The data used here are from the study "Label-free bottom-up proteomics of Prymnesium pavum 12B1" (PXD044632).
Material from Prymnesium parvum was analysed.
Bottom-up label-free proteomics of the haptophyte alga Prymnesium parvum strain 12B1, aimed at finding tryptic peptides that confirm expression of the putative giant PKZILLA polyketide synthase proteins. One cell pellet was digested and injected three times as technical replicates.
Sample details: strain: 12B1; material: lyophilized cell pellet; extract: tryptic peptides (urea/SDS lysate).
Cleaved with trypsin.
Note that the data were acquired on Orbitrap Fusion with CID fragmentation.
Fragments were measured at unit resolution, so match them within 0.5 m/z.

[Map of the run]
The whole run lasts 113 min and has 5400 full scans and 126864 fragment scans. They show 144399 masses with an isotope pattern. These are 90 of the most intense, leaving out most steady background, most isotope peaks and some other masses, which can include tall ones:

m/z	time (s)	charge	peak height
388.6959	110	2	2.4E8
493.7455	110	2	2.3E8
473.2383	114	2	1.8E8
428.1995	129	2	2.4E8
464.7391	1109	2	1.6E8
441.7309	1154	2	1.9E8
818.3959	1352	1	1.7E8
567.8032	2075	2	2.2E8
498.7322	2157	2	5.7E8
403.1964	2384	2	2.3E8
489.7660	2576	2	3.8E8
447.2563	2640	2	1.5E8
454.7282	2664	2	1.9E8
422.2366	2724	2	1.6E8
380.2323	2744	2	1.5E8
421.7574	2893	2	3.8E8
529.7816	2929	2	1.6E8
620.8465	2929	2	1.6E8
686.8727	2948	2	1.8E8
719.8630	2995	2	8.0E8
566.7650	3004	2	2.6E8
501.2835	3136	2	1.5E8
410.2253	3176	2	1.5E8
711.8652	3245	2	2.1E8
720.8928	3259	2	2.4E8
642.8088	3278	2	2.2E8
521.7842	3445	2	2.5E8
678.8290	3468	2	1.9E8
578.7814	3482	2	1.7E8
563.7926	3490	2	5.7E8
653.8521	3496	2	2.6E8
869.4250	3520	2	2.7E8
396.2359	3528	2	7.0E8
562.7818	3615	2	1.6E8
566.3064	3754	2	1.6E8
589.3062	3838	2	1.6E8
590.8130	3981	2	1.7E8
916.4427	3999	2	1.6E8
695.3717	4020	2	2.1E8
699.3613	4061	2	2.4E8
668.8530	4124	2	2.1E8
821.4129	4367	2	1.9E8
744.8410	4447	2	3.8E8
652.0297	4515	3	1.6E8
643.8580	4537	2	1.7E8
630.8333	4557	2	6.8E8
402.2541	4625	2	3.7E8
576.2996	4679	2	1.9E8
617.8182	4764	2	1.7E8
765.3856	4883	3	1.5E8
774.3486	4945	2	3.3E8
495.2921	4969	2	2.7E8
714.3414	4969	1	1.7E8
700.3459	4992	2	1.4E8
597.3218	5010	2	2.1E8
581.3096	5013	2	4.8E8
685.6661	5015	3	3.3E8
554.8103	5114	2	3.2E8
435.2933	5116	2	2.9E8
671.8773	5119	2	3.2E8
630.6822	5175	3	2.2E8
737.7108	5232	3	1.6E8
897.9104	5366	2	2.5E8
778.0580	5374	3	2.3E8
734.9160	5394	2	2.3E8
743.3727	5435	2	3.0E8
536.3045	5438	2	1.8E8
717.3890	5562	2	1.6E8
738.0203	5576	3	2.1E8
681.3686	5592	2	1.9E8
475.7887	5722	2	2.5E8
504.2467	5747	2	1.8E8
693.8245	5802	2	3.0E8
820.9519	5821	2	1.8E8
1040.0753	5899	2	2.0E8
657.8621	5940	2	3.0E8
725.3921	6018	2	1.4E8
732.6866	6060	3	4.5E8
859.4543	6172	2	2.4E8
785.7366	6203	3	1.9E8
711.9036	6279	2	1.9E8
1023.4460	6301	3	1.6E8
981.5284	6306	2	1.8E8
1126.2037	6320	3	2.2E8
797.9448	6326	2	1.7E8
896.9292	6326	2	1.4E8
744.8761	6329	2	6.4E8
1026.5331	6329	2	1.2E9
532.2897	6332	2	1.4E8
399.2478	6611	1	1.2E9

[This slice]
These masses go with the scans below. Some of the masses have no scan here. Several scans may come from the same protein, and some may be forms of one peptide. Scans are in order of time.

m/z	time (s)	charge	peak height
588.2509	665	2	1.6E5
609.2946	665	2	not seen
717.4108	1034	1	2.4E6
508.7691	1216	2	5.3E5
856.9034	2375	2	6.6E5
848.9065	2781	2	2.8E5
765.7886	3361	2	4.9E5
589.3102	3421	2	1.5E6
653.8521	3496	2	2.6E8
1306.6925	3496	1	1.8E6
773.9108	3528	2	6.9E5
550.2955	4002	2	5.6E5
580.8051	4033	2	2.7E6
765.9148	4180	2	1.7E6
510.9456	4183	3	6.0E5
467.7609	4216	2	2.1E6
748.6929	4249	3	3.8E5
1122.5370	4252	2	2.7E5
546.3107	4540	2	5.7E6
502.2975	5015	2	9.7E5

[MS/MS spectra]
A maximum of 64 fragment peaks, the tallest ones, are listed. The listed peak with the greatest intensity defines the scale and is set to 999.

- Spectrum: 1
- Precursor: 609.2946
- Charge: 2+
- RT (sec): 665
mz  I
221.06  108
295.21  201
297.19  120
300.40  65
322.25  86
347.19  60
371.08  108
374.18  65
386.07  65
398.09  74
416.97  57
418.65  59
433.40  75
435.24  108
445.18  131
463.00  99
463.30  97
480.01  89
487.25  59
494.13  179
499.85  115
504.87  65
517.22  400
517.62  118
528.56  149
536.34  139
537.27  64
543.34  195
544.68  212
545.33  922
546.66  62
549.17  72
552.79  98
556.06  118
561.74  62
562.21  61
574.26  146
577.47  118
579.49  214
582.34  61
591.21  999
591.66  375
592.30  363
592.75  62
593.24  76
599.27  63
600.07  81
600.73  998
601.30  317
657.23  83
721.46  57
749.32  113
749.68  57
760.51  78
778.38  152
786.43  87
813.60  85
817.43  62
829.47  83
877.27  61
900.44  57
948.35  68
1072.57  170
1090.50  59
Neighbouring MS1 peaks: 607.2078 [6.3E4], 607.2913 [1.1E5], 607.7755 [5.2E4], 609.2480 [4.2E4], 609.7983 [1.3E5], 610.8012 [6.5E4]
Peaks accounted for: no ion series assigned
Leading candidate: not identified

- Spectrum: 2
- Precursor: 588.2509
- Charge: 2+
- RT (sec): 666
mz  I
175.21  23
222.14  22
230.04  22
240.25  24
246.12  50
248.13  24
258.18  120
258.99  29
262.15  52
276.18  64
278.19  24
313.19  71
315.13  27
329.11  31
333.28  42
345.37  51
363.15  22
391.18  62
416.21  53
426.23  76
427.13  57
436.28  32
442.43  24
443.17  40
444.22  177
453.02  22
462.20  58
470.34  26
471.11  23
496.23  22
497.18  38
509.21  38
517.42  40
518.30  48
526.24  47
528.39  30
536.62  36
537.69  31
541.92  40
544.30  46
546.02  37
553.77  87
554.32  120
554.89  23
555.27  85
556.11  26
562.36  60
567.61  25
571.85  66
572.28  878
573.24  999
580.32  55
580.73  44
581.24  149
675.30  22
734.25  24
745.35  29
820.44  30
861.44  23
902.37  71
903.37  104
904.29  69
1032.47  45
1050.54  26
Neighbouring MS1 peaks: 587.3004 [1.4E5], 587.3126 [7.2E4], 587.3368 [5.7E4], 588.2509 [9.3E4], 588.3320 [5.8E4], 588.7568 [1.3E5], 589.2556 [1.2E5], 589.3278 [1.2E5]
Peaks accounted for: no ion series assigned
Leading candidate: no confident match

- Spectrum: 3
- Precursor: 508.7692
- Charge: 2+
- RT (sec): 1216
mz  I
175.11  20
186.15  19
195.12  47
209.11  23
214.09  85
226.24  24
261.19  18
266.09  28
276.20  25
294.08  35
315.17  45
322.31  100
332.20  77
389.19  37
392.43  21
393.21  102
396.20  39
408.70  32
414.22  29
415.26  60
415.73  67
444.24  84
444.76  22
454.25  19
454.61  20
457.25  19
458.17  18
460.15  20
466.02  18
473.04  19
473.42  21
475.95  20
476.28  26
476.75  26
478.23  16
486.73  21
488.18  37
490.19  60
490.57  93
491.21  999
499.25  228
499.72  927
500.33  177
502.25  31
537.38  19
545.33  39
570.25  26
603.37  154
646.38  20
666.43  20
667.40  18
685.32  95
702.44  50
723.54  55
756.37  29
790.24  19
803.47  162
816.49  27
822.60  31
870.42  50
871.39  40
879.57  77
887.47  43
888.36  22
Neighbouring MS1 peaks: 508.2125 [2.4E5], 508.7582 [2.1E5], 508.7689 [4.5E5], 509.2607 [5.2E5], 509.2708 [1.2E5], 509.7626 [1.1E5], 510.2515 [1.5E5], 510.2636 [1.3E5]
Peaks accounted for: 389.19 -> y3, 603.37 -> y5, 702.44 -> y6, 803.47 -> y7, 214.09 -> b2, 315.17 -> b3, 414.22 -> b4, 870.42 -> b8, 685.32 -> y6-NH3, 393.21 -> y7-H2O++, 396.20 -> b4-H2O, 186.15 -> a2, 499.72 -> prec-H2O++
Leading candidate: VNTVDVNQK
Posterior probability: 0.98
Next best: -

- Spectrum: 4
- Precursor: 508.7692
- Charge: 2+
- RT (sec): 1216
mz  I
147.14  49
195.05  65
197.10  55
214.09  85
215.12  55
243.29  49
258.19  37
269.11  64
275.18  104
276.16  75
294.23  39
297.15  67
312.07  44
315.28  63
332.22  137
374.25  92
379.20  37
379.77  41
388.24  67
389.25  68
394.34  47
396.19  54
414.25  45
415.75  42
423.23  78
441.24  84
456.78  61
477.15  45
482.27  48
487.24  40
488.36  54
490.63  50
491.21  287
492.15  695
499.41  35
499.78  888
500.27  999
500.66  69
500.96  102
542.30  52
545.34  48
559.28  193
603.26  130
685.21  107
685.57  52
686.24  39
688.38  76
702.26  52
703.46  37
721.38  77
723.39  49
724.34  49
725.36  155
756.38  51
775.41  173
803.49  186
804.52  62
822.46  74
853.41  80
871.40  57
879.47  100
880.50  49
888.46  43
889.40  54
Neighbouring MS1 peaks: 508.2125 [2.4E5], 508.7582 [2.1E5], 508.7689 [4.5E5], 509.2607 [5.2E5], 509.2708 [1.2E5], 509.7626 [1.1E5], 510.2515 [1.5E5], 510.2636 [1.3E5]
Same precursor as scan 3 and at about the same time. The peaks in common include scan 3's b2, b3, b4, y3, y5 and y7.
Peaks accounted for: 147.14 -> y1, 275.18 -> y2, 389.25 -> y3, 488.36 -> y4, 603.26 -> y5, 803.49 -> y7, 214.09 -> b2, 315.28 -> b3, 414.25 -> b4, 258.19 -> y2-NH3, 197.10 -> b2-NH3, 297.15 -> b3-H2O, 396.19 -> b4-H2O, 724.34 -> b7-H2O, 725.36 -> b7-NH3, 853.41 -> b8-NH3, 499.78 -> prec-H2O++, 804.52 -> y7 iso1
Leading candidate: VNTVDVNQK
Posterior probability: 0.99
Next best: -

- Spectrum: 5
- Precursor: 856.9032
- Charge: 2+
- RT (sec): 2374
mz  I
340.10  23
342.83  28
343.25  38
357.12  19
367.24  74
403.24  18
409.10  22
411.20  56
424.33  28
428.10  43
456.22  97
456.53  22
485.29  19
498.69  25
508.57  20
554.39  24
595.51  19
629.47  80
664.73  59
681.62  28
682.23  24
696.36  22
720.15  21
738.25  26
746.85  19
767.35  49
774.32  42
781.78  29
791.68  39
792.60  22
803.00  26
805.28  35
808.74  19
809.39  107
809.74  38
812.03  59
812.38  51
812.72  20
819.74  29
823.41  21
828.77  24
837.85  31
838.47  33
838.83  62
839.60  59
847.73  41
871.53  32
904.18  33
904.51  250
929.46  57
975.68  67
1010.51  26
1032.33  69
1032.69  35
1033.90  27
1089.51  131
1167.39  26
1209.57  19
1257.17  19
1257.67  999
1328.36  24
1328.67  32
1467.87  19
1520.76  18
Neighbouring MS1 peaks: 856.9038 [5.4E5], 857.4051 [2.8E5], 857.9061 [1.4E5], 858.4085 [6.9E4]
Peaks accounted for: 904.51 -> y8, 975.68 -> y9, 1032.69 -> y10, 1089.51 -> y11, 1257.67 -> y13, 629.47 -> y13++, 1328.67 -> y14, 456.22 -> b5, 681.62 -> b8, 809.39 -> b10, 1209.57 -> b14, 1467.87 -> b16, 367.24 -> b4-H2O, 1520.76 -> b17-H2O
Leading candidate: LAAEAPAGGAP(+15.99)SEAEEAR
Posterior probability: 0.65
Next best: something unlisted (confidence 0.35)

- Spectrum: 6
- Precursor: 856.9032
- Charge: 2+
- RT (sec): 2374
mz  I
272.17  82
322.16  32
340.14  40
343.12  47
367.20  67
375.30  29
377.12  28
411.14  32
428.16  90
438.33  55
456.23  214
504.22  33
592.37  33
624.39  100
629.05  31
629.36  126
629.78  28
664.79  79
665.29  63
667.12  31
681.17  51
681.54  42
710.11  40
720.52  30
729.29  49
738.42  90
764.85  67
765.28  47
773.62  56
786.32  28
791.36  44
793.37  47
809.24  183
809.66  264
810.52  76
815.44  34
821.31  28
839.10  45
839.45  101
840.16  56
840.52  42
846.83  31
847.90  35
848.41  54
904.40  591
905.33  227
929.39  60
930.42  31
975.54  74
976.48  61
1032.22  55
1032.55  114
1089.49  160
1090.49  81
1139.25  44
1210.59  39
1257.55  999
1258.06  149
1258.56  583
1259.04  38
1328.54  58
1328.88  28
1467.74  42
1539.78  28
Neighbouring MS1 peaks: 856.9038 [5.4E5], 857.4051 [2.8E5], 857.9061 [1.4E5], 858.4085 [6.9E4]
Peaks accounted for: 375.30 -> y3, 504.22 -> y4, 904.40 -> y8, 975.54 -> y9, 1032.55 -> y10, 1089.49 -> y11, 1257.55 -> y13, 629.36 -> y13++, 1328.54 -> y14, 764.85 -> y16++, 456.23 -> b5, 624.39 -> b7, 681.54 -> b8, 738.42 -> b9, 809.66 -> b10, 1467.74 -> b16, 367.20 -> b4-H2O, 438.33 -> b5-H2O, 428.16 -> a5, 847.90 -> prec-H2O++, 810.52 -> b10 iso1, 905.33 -> y8 iso1, 1090.49 -> y11 iso1
Leading candidate: LAAEAPAGGAP(+15.99)SEAEEAR
Posterior probability: 0.65
Next best: something unlisted (confidence 0.35)

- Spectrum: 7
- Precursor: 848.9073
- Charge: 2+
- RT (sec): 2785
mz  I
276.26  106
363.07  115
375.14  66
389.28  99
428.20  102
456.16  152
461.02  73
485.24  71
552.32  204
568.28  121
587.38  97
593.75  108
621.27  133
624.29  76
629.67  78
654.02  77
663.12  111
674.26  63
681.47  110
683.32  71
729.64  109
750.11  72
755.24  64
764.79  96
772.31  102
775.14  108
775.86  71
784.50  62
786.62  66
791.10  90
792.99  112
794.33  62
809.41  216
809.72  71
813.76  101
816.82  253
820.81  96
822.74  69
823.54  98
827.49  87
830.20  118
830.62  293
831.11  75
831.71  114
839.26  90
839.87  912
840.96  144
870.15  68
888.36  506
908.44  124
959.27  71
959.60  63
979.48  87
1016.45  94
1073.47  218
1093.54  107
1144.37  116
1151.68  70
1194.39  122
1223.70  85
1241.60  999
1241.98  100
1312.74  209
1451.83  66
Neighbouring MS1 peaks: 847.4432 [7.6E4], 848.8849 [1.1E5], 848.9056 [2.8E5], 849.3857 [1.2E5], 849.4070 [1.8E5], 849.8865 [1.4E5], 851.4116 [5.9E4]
Peaks accounted for: 375.14 -> y3, 791.10 -> y7, 888.36 -> y8, 959.27 -> y9, 1016.45 -> y10, 1073.47 -> y11, 1144.37 -> y12, 1241.60 -> y13, 621.27 -> y13++, 1312.74 -> y14, 456.16 -> b5, 624.29 -> b7, 681.47 -> b8, 809.41 -> b10, 1451.83 -> b16, 428.20 -> a5, 839.87 -> prec-H2O++
Leading candidate: LAAEAPAGGAPSEAEEAR
Posterior probability: 0.99
Next best: -

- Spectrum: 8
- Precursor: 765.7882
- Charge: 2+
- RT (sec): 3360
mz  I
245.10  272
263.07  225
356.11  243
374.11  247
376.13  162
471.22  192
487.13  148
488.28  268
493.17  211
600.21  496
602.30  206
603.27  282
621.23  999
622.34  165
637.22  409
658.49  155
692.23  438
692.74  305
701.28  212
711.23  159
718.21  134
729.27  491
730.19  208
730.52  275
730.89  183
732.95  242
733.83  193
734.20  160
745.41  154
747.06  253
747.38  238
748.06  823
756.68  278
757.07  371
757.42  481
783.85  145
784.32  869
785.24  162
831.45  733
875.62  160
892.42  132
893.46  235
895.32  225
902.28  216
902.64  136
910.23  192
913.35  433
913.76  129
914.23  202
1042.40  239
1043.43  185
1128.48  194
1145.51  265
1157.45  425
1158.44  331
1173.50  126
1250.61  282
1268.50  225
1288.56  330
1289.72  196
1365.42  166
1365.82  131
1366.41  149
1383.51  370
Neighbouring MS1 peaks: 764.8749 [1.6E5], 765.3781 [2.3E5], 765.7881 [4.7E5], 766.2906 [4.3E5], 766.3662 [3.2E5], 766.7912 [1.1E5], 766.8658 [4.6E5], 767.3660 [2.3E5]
Peaks accounted for: 263.07 -> y2, 493.17 -> y4, 621.23 -> y5, 784.32 -> y6, 913.35 -> y7, 1042.40 -> y8, 1157.45 -> y9, 1288.56 -> y10, 701.28 -> y11++, 374.11 -> b3, 747.38 -> b6, 910.23 -> b7, 1268.50 -> b10, 1383.51 -> b11, 245.10 -> y2-H2O, 603.27 -> y5-H2O, 895.32 -> y7-H2O, 356.11 -> b3-H2O, 471.22 -> b4-H2O, 600.21 -> b5-H2O, 729.27 -> b6-H2O, 892.42 -> b7-H2O, 1365.42 -> b11-H2O, 692.23 -> b11++ or y11-H2O++, 757.07 -> prec-H2O++, 622.34 -> y5 iso1, 730.19 -> b6-H2O iso1, 785.24 -> y6 iso1, 1043.43 -> y8 iso1, 1158.44 -> y9 iso1, 1289.72 -> y10 iso1
Leading candidate: ELMDEEYKDDDE
Posterior probability: 0.99
Next best: -

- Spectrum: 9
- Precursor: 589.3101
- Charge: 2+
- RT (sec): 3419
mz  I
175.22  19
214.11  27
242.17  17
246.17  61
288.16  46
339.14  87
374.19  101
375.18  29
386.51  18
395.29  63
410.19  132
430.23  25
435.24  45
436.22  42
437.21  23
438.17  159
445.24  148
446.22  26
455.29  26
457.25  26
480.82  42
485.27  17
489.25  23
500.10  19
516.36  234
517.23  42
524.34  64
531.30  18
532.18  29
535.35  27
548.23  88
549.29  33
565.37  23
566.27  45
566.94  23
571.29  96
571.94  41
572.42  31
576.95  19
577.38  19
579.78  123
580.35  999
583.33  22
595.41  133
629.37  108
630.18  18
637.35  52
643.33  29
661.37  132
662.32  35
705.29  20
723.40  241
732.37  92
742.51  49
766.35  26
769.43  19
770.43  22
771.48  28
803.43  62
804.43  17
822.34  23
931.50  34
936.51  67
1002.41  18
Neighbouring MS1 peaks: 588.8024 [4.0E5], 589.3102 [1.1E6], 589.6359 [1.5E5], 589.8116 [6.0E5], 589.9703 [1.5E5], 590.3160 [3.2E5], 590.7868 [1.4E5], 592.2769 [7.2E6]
Peaks accounted for: 175.22 -> y1, 246.17 -> y2, 374.19 -> y3, 445.24 -> y4, 516.36 -> y5, 629.37 -> y6, 742.51 -> y7, 480.82 -> y9++, 288.16 -> b3, 435.24 -> b4, 548.23 -> b5, 661.37 -> b6, 732.37 -> b7, 803.43 -> b8, 931.50 -> b9, 643.33 -> b6-H2O, 579.78 -> prec-H2O++, 375.18 -> y3 iso1, 446.22 -> y4 iso1, 517.23 -> y5 iso1, 549.29 -> b5 iso1, 630.18 -> y6 iso1, 662.32 -> b6 iso1, 804.43 -> b8 iso1
Leading candidate: DTAM(+15.99)LIAAQAR at M+1
Posterior probability: 0.90
Next best: -

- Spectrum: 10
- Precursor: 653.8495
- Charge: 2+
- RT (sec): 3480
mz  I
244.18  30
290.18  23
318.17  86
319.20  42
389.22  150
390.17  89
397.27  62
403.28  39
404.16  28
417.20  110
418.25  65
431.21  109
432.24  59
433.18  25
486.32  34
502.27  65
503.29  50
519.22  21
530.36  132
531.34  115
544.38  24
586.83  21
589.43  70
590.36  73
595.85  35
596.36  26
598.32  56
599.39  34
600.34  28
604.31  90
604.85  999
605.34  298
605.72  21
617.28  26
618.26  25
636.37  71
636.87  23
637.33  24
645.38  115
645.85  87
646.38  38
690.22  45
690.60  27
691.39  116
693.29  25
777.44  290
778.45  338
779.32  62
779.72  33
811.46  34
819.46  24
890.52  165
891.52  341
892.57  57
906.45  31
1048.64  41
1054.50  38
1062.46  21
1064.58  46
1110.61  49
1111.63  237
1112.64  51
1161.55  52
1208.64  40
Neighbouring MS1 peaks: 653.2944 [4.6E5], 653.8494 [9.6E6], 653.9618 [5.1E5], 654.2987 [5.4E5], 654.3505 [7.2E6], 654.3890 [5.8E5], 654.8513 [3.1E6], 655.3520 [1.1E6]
Peaks accounted for: 502.27 -> y4, 589.43 -> y5, 777.44 -> y7, 890.52 -> y8, 1110.61 -> y10, 604.31 -> y11++, 417.20 -> b4, 530.36 -> b5, 617.28 -> b6, 389.22 -> a4 or y7++
Leading candidate: VPGYLSTSQNLK
Posterior probability: 0.99
Next best: -

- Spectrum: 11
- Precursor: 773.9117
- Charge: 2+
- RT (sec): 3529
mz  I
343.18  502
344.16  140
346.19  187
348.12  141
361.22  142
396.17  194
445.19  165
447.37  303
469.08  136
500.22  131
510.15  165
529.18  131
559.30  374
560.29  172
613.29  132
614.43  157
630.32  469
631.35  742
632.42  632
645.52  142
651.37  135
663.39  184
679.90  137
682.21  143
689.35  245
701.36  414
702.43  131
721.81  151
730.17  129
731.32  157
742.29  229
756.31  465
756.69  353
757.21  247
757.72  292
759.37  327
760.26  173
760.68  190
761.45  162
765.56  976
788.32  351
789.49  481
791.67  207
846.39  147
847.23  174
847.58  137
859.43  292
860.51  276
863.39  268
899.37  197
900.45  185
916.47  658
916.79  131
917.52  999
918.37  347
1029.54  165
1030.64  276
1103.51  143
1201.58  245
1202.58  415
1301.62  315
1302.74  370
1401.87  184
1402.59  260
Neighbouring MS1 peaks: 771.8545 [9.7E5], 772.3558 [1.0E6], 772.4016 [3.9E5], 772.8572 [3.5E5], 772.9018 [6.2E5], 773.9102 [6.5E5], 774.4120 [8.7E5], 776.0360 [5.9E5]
Peaks accounted for: 445.19 -> y4, 559.30 -> y5, 630.32 -> y6, 701.36 -> y7, 788.32 -> y8, 859.43 -> y9, 916.47 -> y10, 1029.54 -> y11, 1201.58 -> y13, 346.19 -> b3, 447.37 -> b4, 631.35 -> b6, 759.37 -> b8, 846.39 -> b9, 917.52 -> b10, 1301.62 -> b14, 500.22 -> b5-H2O, 613.29 -> b6-H2O or y6-NH3, 899.37 -> b10-H2O or y10-NH3, 560.29 -> y5 iso1, 702.43 -> y7 iso1, 760.26 -> b8 iso1, 918.37 -> b10 iso1
Leading candidate: M(+15.99)VVTAIGASAANQAVK
Posterior probability: 0.99
Next best: -

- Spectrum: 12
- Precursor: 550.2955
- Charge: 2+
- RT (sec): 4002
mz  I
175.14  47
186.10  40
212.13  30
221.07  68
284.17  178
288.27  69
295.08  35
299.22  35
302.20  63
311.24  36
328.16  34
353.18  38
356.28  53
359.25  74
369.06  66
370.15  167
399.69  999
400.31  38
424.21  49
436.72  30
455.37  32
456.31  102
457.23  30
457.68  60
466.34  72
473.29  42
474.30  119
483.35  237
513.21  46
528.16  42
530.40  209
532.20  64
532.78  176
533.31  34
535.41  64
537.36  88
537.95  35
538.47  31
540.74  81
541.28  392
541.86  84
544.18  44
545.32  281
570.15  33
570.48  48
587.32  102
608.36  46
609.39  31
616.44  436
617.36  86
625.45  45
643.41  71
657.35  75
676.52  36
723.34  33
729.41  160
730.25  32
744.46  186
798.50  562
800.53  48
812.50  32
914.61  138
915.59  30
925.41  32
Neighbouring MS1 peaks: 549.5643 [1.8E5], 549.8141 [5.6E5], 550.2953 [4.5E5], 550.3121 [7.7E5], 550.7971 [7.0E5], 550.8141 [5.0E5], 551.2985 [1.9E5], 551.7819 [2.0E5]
Peaks accounted for: no ion series assigned
Leading candidate: no peptide assigned

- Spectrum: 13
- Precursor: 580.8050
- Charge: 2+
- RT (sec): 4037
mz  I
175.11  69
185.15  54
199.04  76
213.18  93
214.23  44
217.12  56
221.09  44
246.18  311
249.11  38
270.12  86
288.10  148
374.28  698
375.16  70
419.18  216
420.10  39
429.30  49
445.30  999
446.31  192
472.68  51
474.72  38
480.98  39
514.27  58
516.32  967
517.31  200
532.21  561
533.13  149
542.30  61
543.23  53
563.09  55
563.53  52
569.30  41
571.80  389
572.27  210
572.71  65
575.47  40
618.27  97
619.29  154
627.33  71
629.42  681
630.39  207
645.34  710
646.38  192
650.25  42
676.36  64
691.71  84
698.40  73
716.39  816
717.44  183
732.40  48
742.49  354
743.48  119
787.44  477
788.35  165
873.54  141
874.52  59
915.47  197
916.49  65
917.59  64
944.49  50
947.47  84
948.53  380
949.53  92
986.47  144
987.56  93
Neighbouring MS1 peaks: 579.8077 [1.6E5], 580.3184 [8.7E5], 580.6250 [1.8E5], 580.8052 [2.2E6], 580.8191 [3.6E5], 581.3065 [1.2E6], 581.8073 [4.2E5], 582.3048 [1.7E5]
Peaks accounted for: 175.11 -> y1, 246.18 -> y2, 374.28 -> y3, 445.30 -> y4, 516.32 -> y5, 629.42 -> y6, 742.49 -> y7, 873.54 -> y8, 944.49 -> y9, 217.12 -> b2, 288.10 -> b3, 419.18 -> b4, 532.21 -> b5, 645.34 -> b6, 716.39 -> b7, 787.44 -> b8, 915.47 -> b9, 986.47 -> b10, 199.04 -> b2-H2O, 270.12 -> b3-H2O, 514.27 -> b5-H2O, 627.33 -> b6-H2O, 698.40 -> b7-H2O, 571.80 -> prec-H2O++, 375.16 -> y3 iso1, 420.10 -> b4 iso1, 446.31 -> y4 iso1, 517.31 -> y5 iso1, 533.13 -> b5 iso1, 630.39 -> y6 iso1, 646.38 -> b6 iso1, 717.44 -> b7 iso1, 743.48 -> y7 iso1, 788.35 -> b8 iso1, 874.52 -> y8 iso1, 916.49 -> b9 iso1, 987.56 -> b10 iso1
Leading candidate: DTAMLIAAQAR
Posterior probability: 0.99
Next best: -

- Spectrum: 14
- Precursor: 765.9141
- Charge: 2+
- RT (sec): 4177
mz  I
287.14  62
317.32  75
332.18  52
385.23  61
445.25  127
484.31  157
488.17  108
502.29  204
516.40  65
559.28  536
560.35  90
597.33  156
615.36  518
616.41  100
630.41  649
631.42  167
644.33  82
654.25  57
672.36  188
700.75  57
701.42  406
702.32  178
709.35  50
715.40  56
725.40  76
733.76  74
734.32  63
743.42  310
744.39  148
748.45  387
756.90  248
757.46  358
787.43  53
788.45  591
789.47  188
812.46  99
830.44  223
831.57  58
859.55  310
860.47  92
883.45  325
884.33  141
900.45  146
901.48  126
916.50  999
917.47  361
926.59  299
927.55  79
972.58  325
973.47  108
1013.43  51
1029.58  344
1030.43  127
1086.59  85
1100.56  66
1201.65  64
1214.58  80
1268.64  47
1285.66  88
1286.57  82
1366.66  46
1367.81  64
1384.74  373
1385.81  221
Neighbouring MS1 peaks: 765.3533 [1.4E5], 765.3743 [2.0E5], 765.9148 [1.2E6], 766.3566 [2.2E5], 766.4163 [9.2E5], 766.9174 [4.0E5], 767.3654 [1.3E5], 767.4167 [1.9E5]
Compared with scan 11, this peptide measures about 16.00 Da lighter. Recurring here: that scan's y5, y6, y7, y8, y9, y10, y11 and y13. Shifted by that mass: scan 11's b6 to 615.36, b8 to 743.42, b9 to 830.44, b14 to 1285.66.
Peaks accounted for: 317.32 -> y3, 445.25 -> y4, 559.28 -> y5, 630.41 -> y6, 701.42 -> y7, 788.45 -> y8, 859.55 -> y9, 916.50 -> y10, 1029.58 -> y11, 1100.56 -> y12, 1201.65 -> y13, 502.29 -> b5, 615.36 -> b6, 672.36 -> b7, 743.42 -> b8, 830.44 -> b9, 972.58 -> b11, 1086.59 -> b12, 1214.58 -> b13, 1285.66 -> b14, 1384.74 -> b15, 484.31 -> b5-H2O, 597.33 -> b6-H2O, 654.25 -> b7-H2O, 725.40 -> b8-H2O, 812.46 -> b9-H2O, 883.45 -> b10-H2O, 1268.64 -> b14-NH3, 1366.66 -> b15-H2O, 1367.81 -> b15-NH3, 644.33 -> a7, 715.40 -> a8, 756.90 -> prec-H2O++, 560.35 -> y5 iso1, 616.41 -> b6 iso1, 631.42 -> y6 iso1, 702.32 -> y7 iso1, 744.39 -> b8 iso1, 789.47 -> y8 iso1, 831.57 -> b9 iso1, 860.47 -> y9 iso1, 884.33 -> b10-H2O iso1, 917.47 -> y10 iso1, 973.47 -> b11 iso1, 1030.43 -> y11 iso1, 1286.57 -> b14 iso1, 1385.81 -> b15 iso1
Leading candidate: MVVTAIGASAANQAVK
Posterior probability: 0.99
Next best: -

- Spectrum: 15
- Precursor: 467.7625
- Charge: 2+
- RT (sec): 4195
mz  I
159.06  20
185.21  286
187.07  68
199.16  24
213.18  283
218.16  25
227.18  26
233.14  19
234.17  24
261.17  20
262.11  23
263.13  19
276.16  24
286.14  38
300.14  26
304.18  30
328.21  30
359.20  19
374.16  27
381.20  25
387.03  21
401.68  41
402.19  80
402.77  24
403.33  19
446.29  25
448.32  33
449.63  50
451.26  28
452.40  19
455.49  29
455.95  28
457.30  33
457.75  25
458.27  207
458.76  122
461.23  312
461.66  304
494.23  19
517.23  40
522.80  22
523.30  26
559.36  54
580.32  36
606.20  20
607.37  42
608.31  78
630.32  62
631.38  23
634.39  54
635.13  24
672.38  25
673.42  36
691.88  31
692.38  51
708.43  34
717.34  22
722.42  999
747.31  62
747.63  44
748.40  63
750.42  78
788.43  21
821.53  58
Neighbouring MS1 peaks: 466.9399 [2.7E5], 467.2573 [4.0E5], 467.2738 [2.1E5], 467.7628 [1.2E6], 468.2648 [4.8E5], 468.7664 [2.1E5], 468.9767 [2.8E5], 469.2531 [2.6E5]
Peaks accounted for: 218.16 -> y2, 607.37 -> y5, 722.42 -> y6, 821.53 -> y7, 213.18 -> b2, 328.21 -> b3, 457.30 -> b4, 717.34 -> b6, 788.43 -> b7, 461.23 -> y4-NH3, 402.19 -> y7-H2O++, 185.21 -> a2, 300.14 -> a3, 458.27 -> prec-H2O++
Leading candidate: LVDEFLAK
Posterior probability: 0.98
Next best: -

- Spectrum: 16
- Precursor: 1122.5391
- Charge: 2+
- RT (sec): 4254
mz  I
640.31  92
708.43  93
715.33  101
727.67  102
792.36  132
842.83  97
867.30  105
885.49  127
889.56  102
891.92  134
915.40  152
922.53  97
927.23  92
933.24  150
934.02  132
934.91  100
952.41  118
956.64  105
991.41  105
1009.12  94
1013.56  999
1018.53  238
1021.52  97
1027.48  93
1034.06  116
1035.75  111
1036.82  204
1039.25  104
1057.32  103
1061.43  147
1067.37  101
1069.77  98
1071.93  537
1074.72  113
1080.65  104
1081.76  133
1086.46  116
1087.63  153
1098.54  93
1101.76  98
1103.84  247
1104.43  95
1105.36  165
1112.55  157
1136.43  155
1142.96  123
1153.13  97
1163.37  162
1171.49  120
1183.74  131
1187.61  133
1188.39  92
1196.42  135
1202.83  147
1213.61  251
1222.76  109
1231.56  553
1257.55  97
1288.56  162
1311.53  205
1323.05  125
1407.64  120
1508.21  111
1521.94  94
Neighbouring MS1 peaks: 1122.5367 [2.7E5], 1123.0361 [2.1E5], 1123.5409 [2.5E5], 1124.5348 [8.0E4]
Peaks accounted for: 956.64 -> y9, 1013.56 -> y10, 1112.55 -> y11, 1183.74 -> y12, 891.92 -> y17++, 933.24 -> b8, 1061.43 -> b9, 1231.56 -> b11, 1288.56 -> b12, 915.40 -> b8-H2O, 1213.61 -> b11-H2O, 792.36 -> a7
Leading candidate: SC(+57.02)VDC(+57.02)PTLQAVGPQATNQAVK
Posterior probability: 0.90
Next best: -

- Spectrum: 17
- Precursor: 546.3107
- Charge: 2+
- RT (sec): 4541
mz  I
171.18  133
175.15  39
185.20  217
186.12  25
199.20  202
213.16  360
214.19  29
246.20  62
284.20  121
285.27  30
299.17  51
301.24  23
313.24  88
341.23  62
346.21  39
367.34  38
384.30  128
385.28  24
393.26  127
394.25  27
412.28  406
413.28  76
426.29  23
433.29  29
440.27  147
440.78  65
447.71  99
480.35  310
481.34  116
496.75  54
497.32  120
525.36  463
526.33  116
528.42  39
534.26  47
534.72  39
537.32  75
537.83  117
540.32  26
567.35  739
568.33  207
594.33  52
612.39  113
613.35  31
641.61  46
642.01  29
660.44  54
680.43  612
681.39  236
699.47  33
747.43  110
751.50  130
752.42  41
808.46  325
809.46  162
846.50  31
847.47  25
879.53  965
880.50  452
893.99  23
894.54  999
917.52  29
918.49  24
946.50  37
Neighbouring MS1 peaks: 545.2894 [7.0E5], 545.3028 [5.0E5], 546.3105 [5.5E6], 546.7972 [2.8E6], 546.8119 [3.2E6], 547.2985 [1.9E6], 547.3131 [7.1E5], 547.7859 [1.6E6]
Peaks accounted for: 175.15 -> y1, 246.20 -> y2, 393.26 -> y3, 480.35 -> y4, 567.35 -> y5, 680.43 -> y6, 751.50 -> y7, 808.46 -> y8, 879.53 -> y9, 440.27 -> y9++, 213.16 -> b2, 284.20 -> b3, 341.23 -> b4, 412.28 -> b5, 525.36 -> b6, 612.39 -> b7, 699.47 -> b8, 846.50 -> b9, 917.52 -> b10, 594.33 -> b7-H2O, 185.20 -> a2, 313.24 -> a4, 384.30 -> a5, 537.32 -> prec-H2O++, 413.28 -> b5 iso1, 481.34 -> y4 iso1, 526.33 -> b6 iso1, 568.33 -> y5 iso1, 613.35 -> b7 iso1, 752.42 -> y7 iso1, 809.46 -> y8 iso1, 880.50 -> y9 iso1
Leading candidate: VLAGAISSFAR
Posterior probability: 0.99
Next best: -

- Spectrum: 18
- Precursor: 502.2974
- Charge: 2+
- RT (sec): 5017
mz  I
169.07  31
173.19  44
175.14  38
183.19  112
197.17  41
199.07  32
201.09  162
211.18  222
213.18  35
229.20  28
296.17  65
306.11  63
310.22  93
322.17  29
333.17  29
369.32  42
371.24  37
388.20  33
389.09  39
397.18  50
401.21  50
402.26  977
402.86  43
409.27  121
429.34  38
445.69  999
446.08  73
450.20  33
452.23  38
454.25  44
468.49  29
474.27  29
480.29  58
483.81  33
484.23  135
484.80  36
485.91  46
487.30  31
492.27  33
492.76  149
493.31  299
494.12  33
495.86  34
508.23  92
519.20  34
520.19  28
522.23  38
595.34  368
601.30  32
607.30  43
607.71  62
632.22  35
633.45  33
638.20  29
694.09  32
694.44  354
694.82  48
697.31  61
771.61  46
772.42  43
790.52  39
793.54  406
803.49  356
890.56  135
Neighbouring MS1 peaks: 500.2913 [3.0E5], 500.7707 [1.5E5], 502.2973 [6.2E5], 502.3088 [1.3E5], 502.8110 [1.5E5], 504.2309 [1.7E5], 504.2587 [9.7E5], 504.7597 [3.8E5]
Peaks accounted for: 175.14 -> y1, 322.17 -> y2, 508.23 -> y4, 595.34 -> y5, 694.44 -> y6, 793.54 -> y7, 890.56 -> y8, 445.69 -> y8++, 211.18 -> b2, 310.22 -> b3, 409.27 -> b4, 183.19 -> a2, 493.31 -> prec-H2O++
Leading candidate: IPVVSSVFR
Posterior probability: 0.99
Next best: -

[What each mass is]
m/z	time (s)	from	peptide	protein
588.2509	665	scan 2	unassigned	-
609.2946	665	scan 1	unassigned	-
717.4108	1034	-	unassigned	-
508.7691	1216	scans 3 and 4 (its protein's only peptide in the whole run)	VNTVDVNQK	BING4 C-terminal domain-containing protein (A0AB34IPZ1) (rests on one peptide)
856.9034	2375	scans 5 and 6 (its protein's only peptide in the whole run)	LAAEAPAGGAP(+15.99)SEAEEAR (uncertain)	PWI domain-containing protein (A0AB34IJ29), if the peptide is right (rests on one peptide)
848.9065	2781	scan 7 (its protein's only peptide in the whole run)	LAAEAPAGGAPSEAEEAR	PWI domain-containing protein (A0AB34IJ29) (rests on one peptide)
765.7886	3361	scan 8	ELMDEEYKDDDE	Trafficking protein particle complex subunit (A0AB34IFQ5)
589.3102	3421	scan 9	DTAM(+15.99)LIAAQAR at M+1	DNA/RNA-binding protein Alba-like domain-containing protein (A0AB34J9Y3)
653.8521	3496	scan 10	VPGYLSTSQNLK	Uncharacterized protein (A0AB34JG24)
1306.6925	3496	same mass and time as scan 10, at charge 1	VPGYLSTSQNLK	Uncharacterized protein (A0AB34JG24)
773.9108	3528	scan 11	M(+15.99)VVTAIGASAANQAVK	DNA/RNA-binding protein Alba-like domain-containing protein (A0AB34J9Y3)
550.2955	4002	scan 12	unassigned	-
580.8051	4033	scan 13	DTAMLIAAQAR	DNA/RNA-binding protein Alba-like domain-containing protein (A0AB34J9Y3)
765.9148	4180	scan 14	MVVTAIGASAANQAVK	DNA/RNA-binding protein Alba-like domain-containing protein (A0AB34J9Y3)
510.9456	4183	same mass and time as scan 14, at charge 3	MVVTAIGASAANQAVK	DNA/RNA-binding protein Alba-like domain-containing protein (A0AB34J9Y3)
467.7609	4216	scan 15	LVDEFLAK	Trafficking protein particle complex subunit (A0AB34IFQ5)
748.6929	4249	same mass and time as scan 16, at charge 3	SC(+57.02)VDC(+57.02)PTLQAVGPQATNQAVK	DNA/RNA-binding protein Alba-like domain-containing protein (A0AB34J9Y3)
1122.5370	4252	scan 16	SC(+57.02)VDC(+57.02)PTLQAVGPQATNQAVK	DNA/RNA-binding protein Alba-like domain-containing protein (A0AB34J9Y3)
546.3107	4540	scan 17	VLAGAISSFAR	DNA/RNA-binding protein Alba-like domain-containing protein (A0AB34J9Y3)
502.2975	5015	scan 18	IPVVSSVFR	Phospholipid/glycerol acyltransferase domain-containing protein (A0AB34J6V4)

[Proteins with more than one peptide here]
- Scans 8 and 15: 2 peptides of Trafficking protein particle complex subunit (AB1Y20_013982, A0AB34IFQ5). These scans cover residues 59-66 and 171-182 of its 182 residues.
- Scans 9, 11, 13, 14, 16 and 17: 4 peptides of DNA/RNA-binding protein Alba-like domain-containing protein (AB1Y20_002190, A0AB34J9Y3). These scans cover residues 49-80, 143-153 and 158-173 of its 222 residues.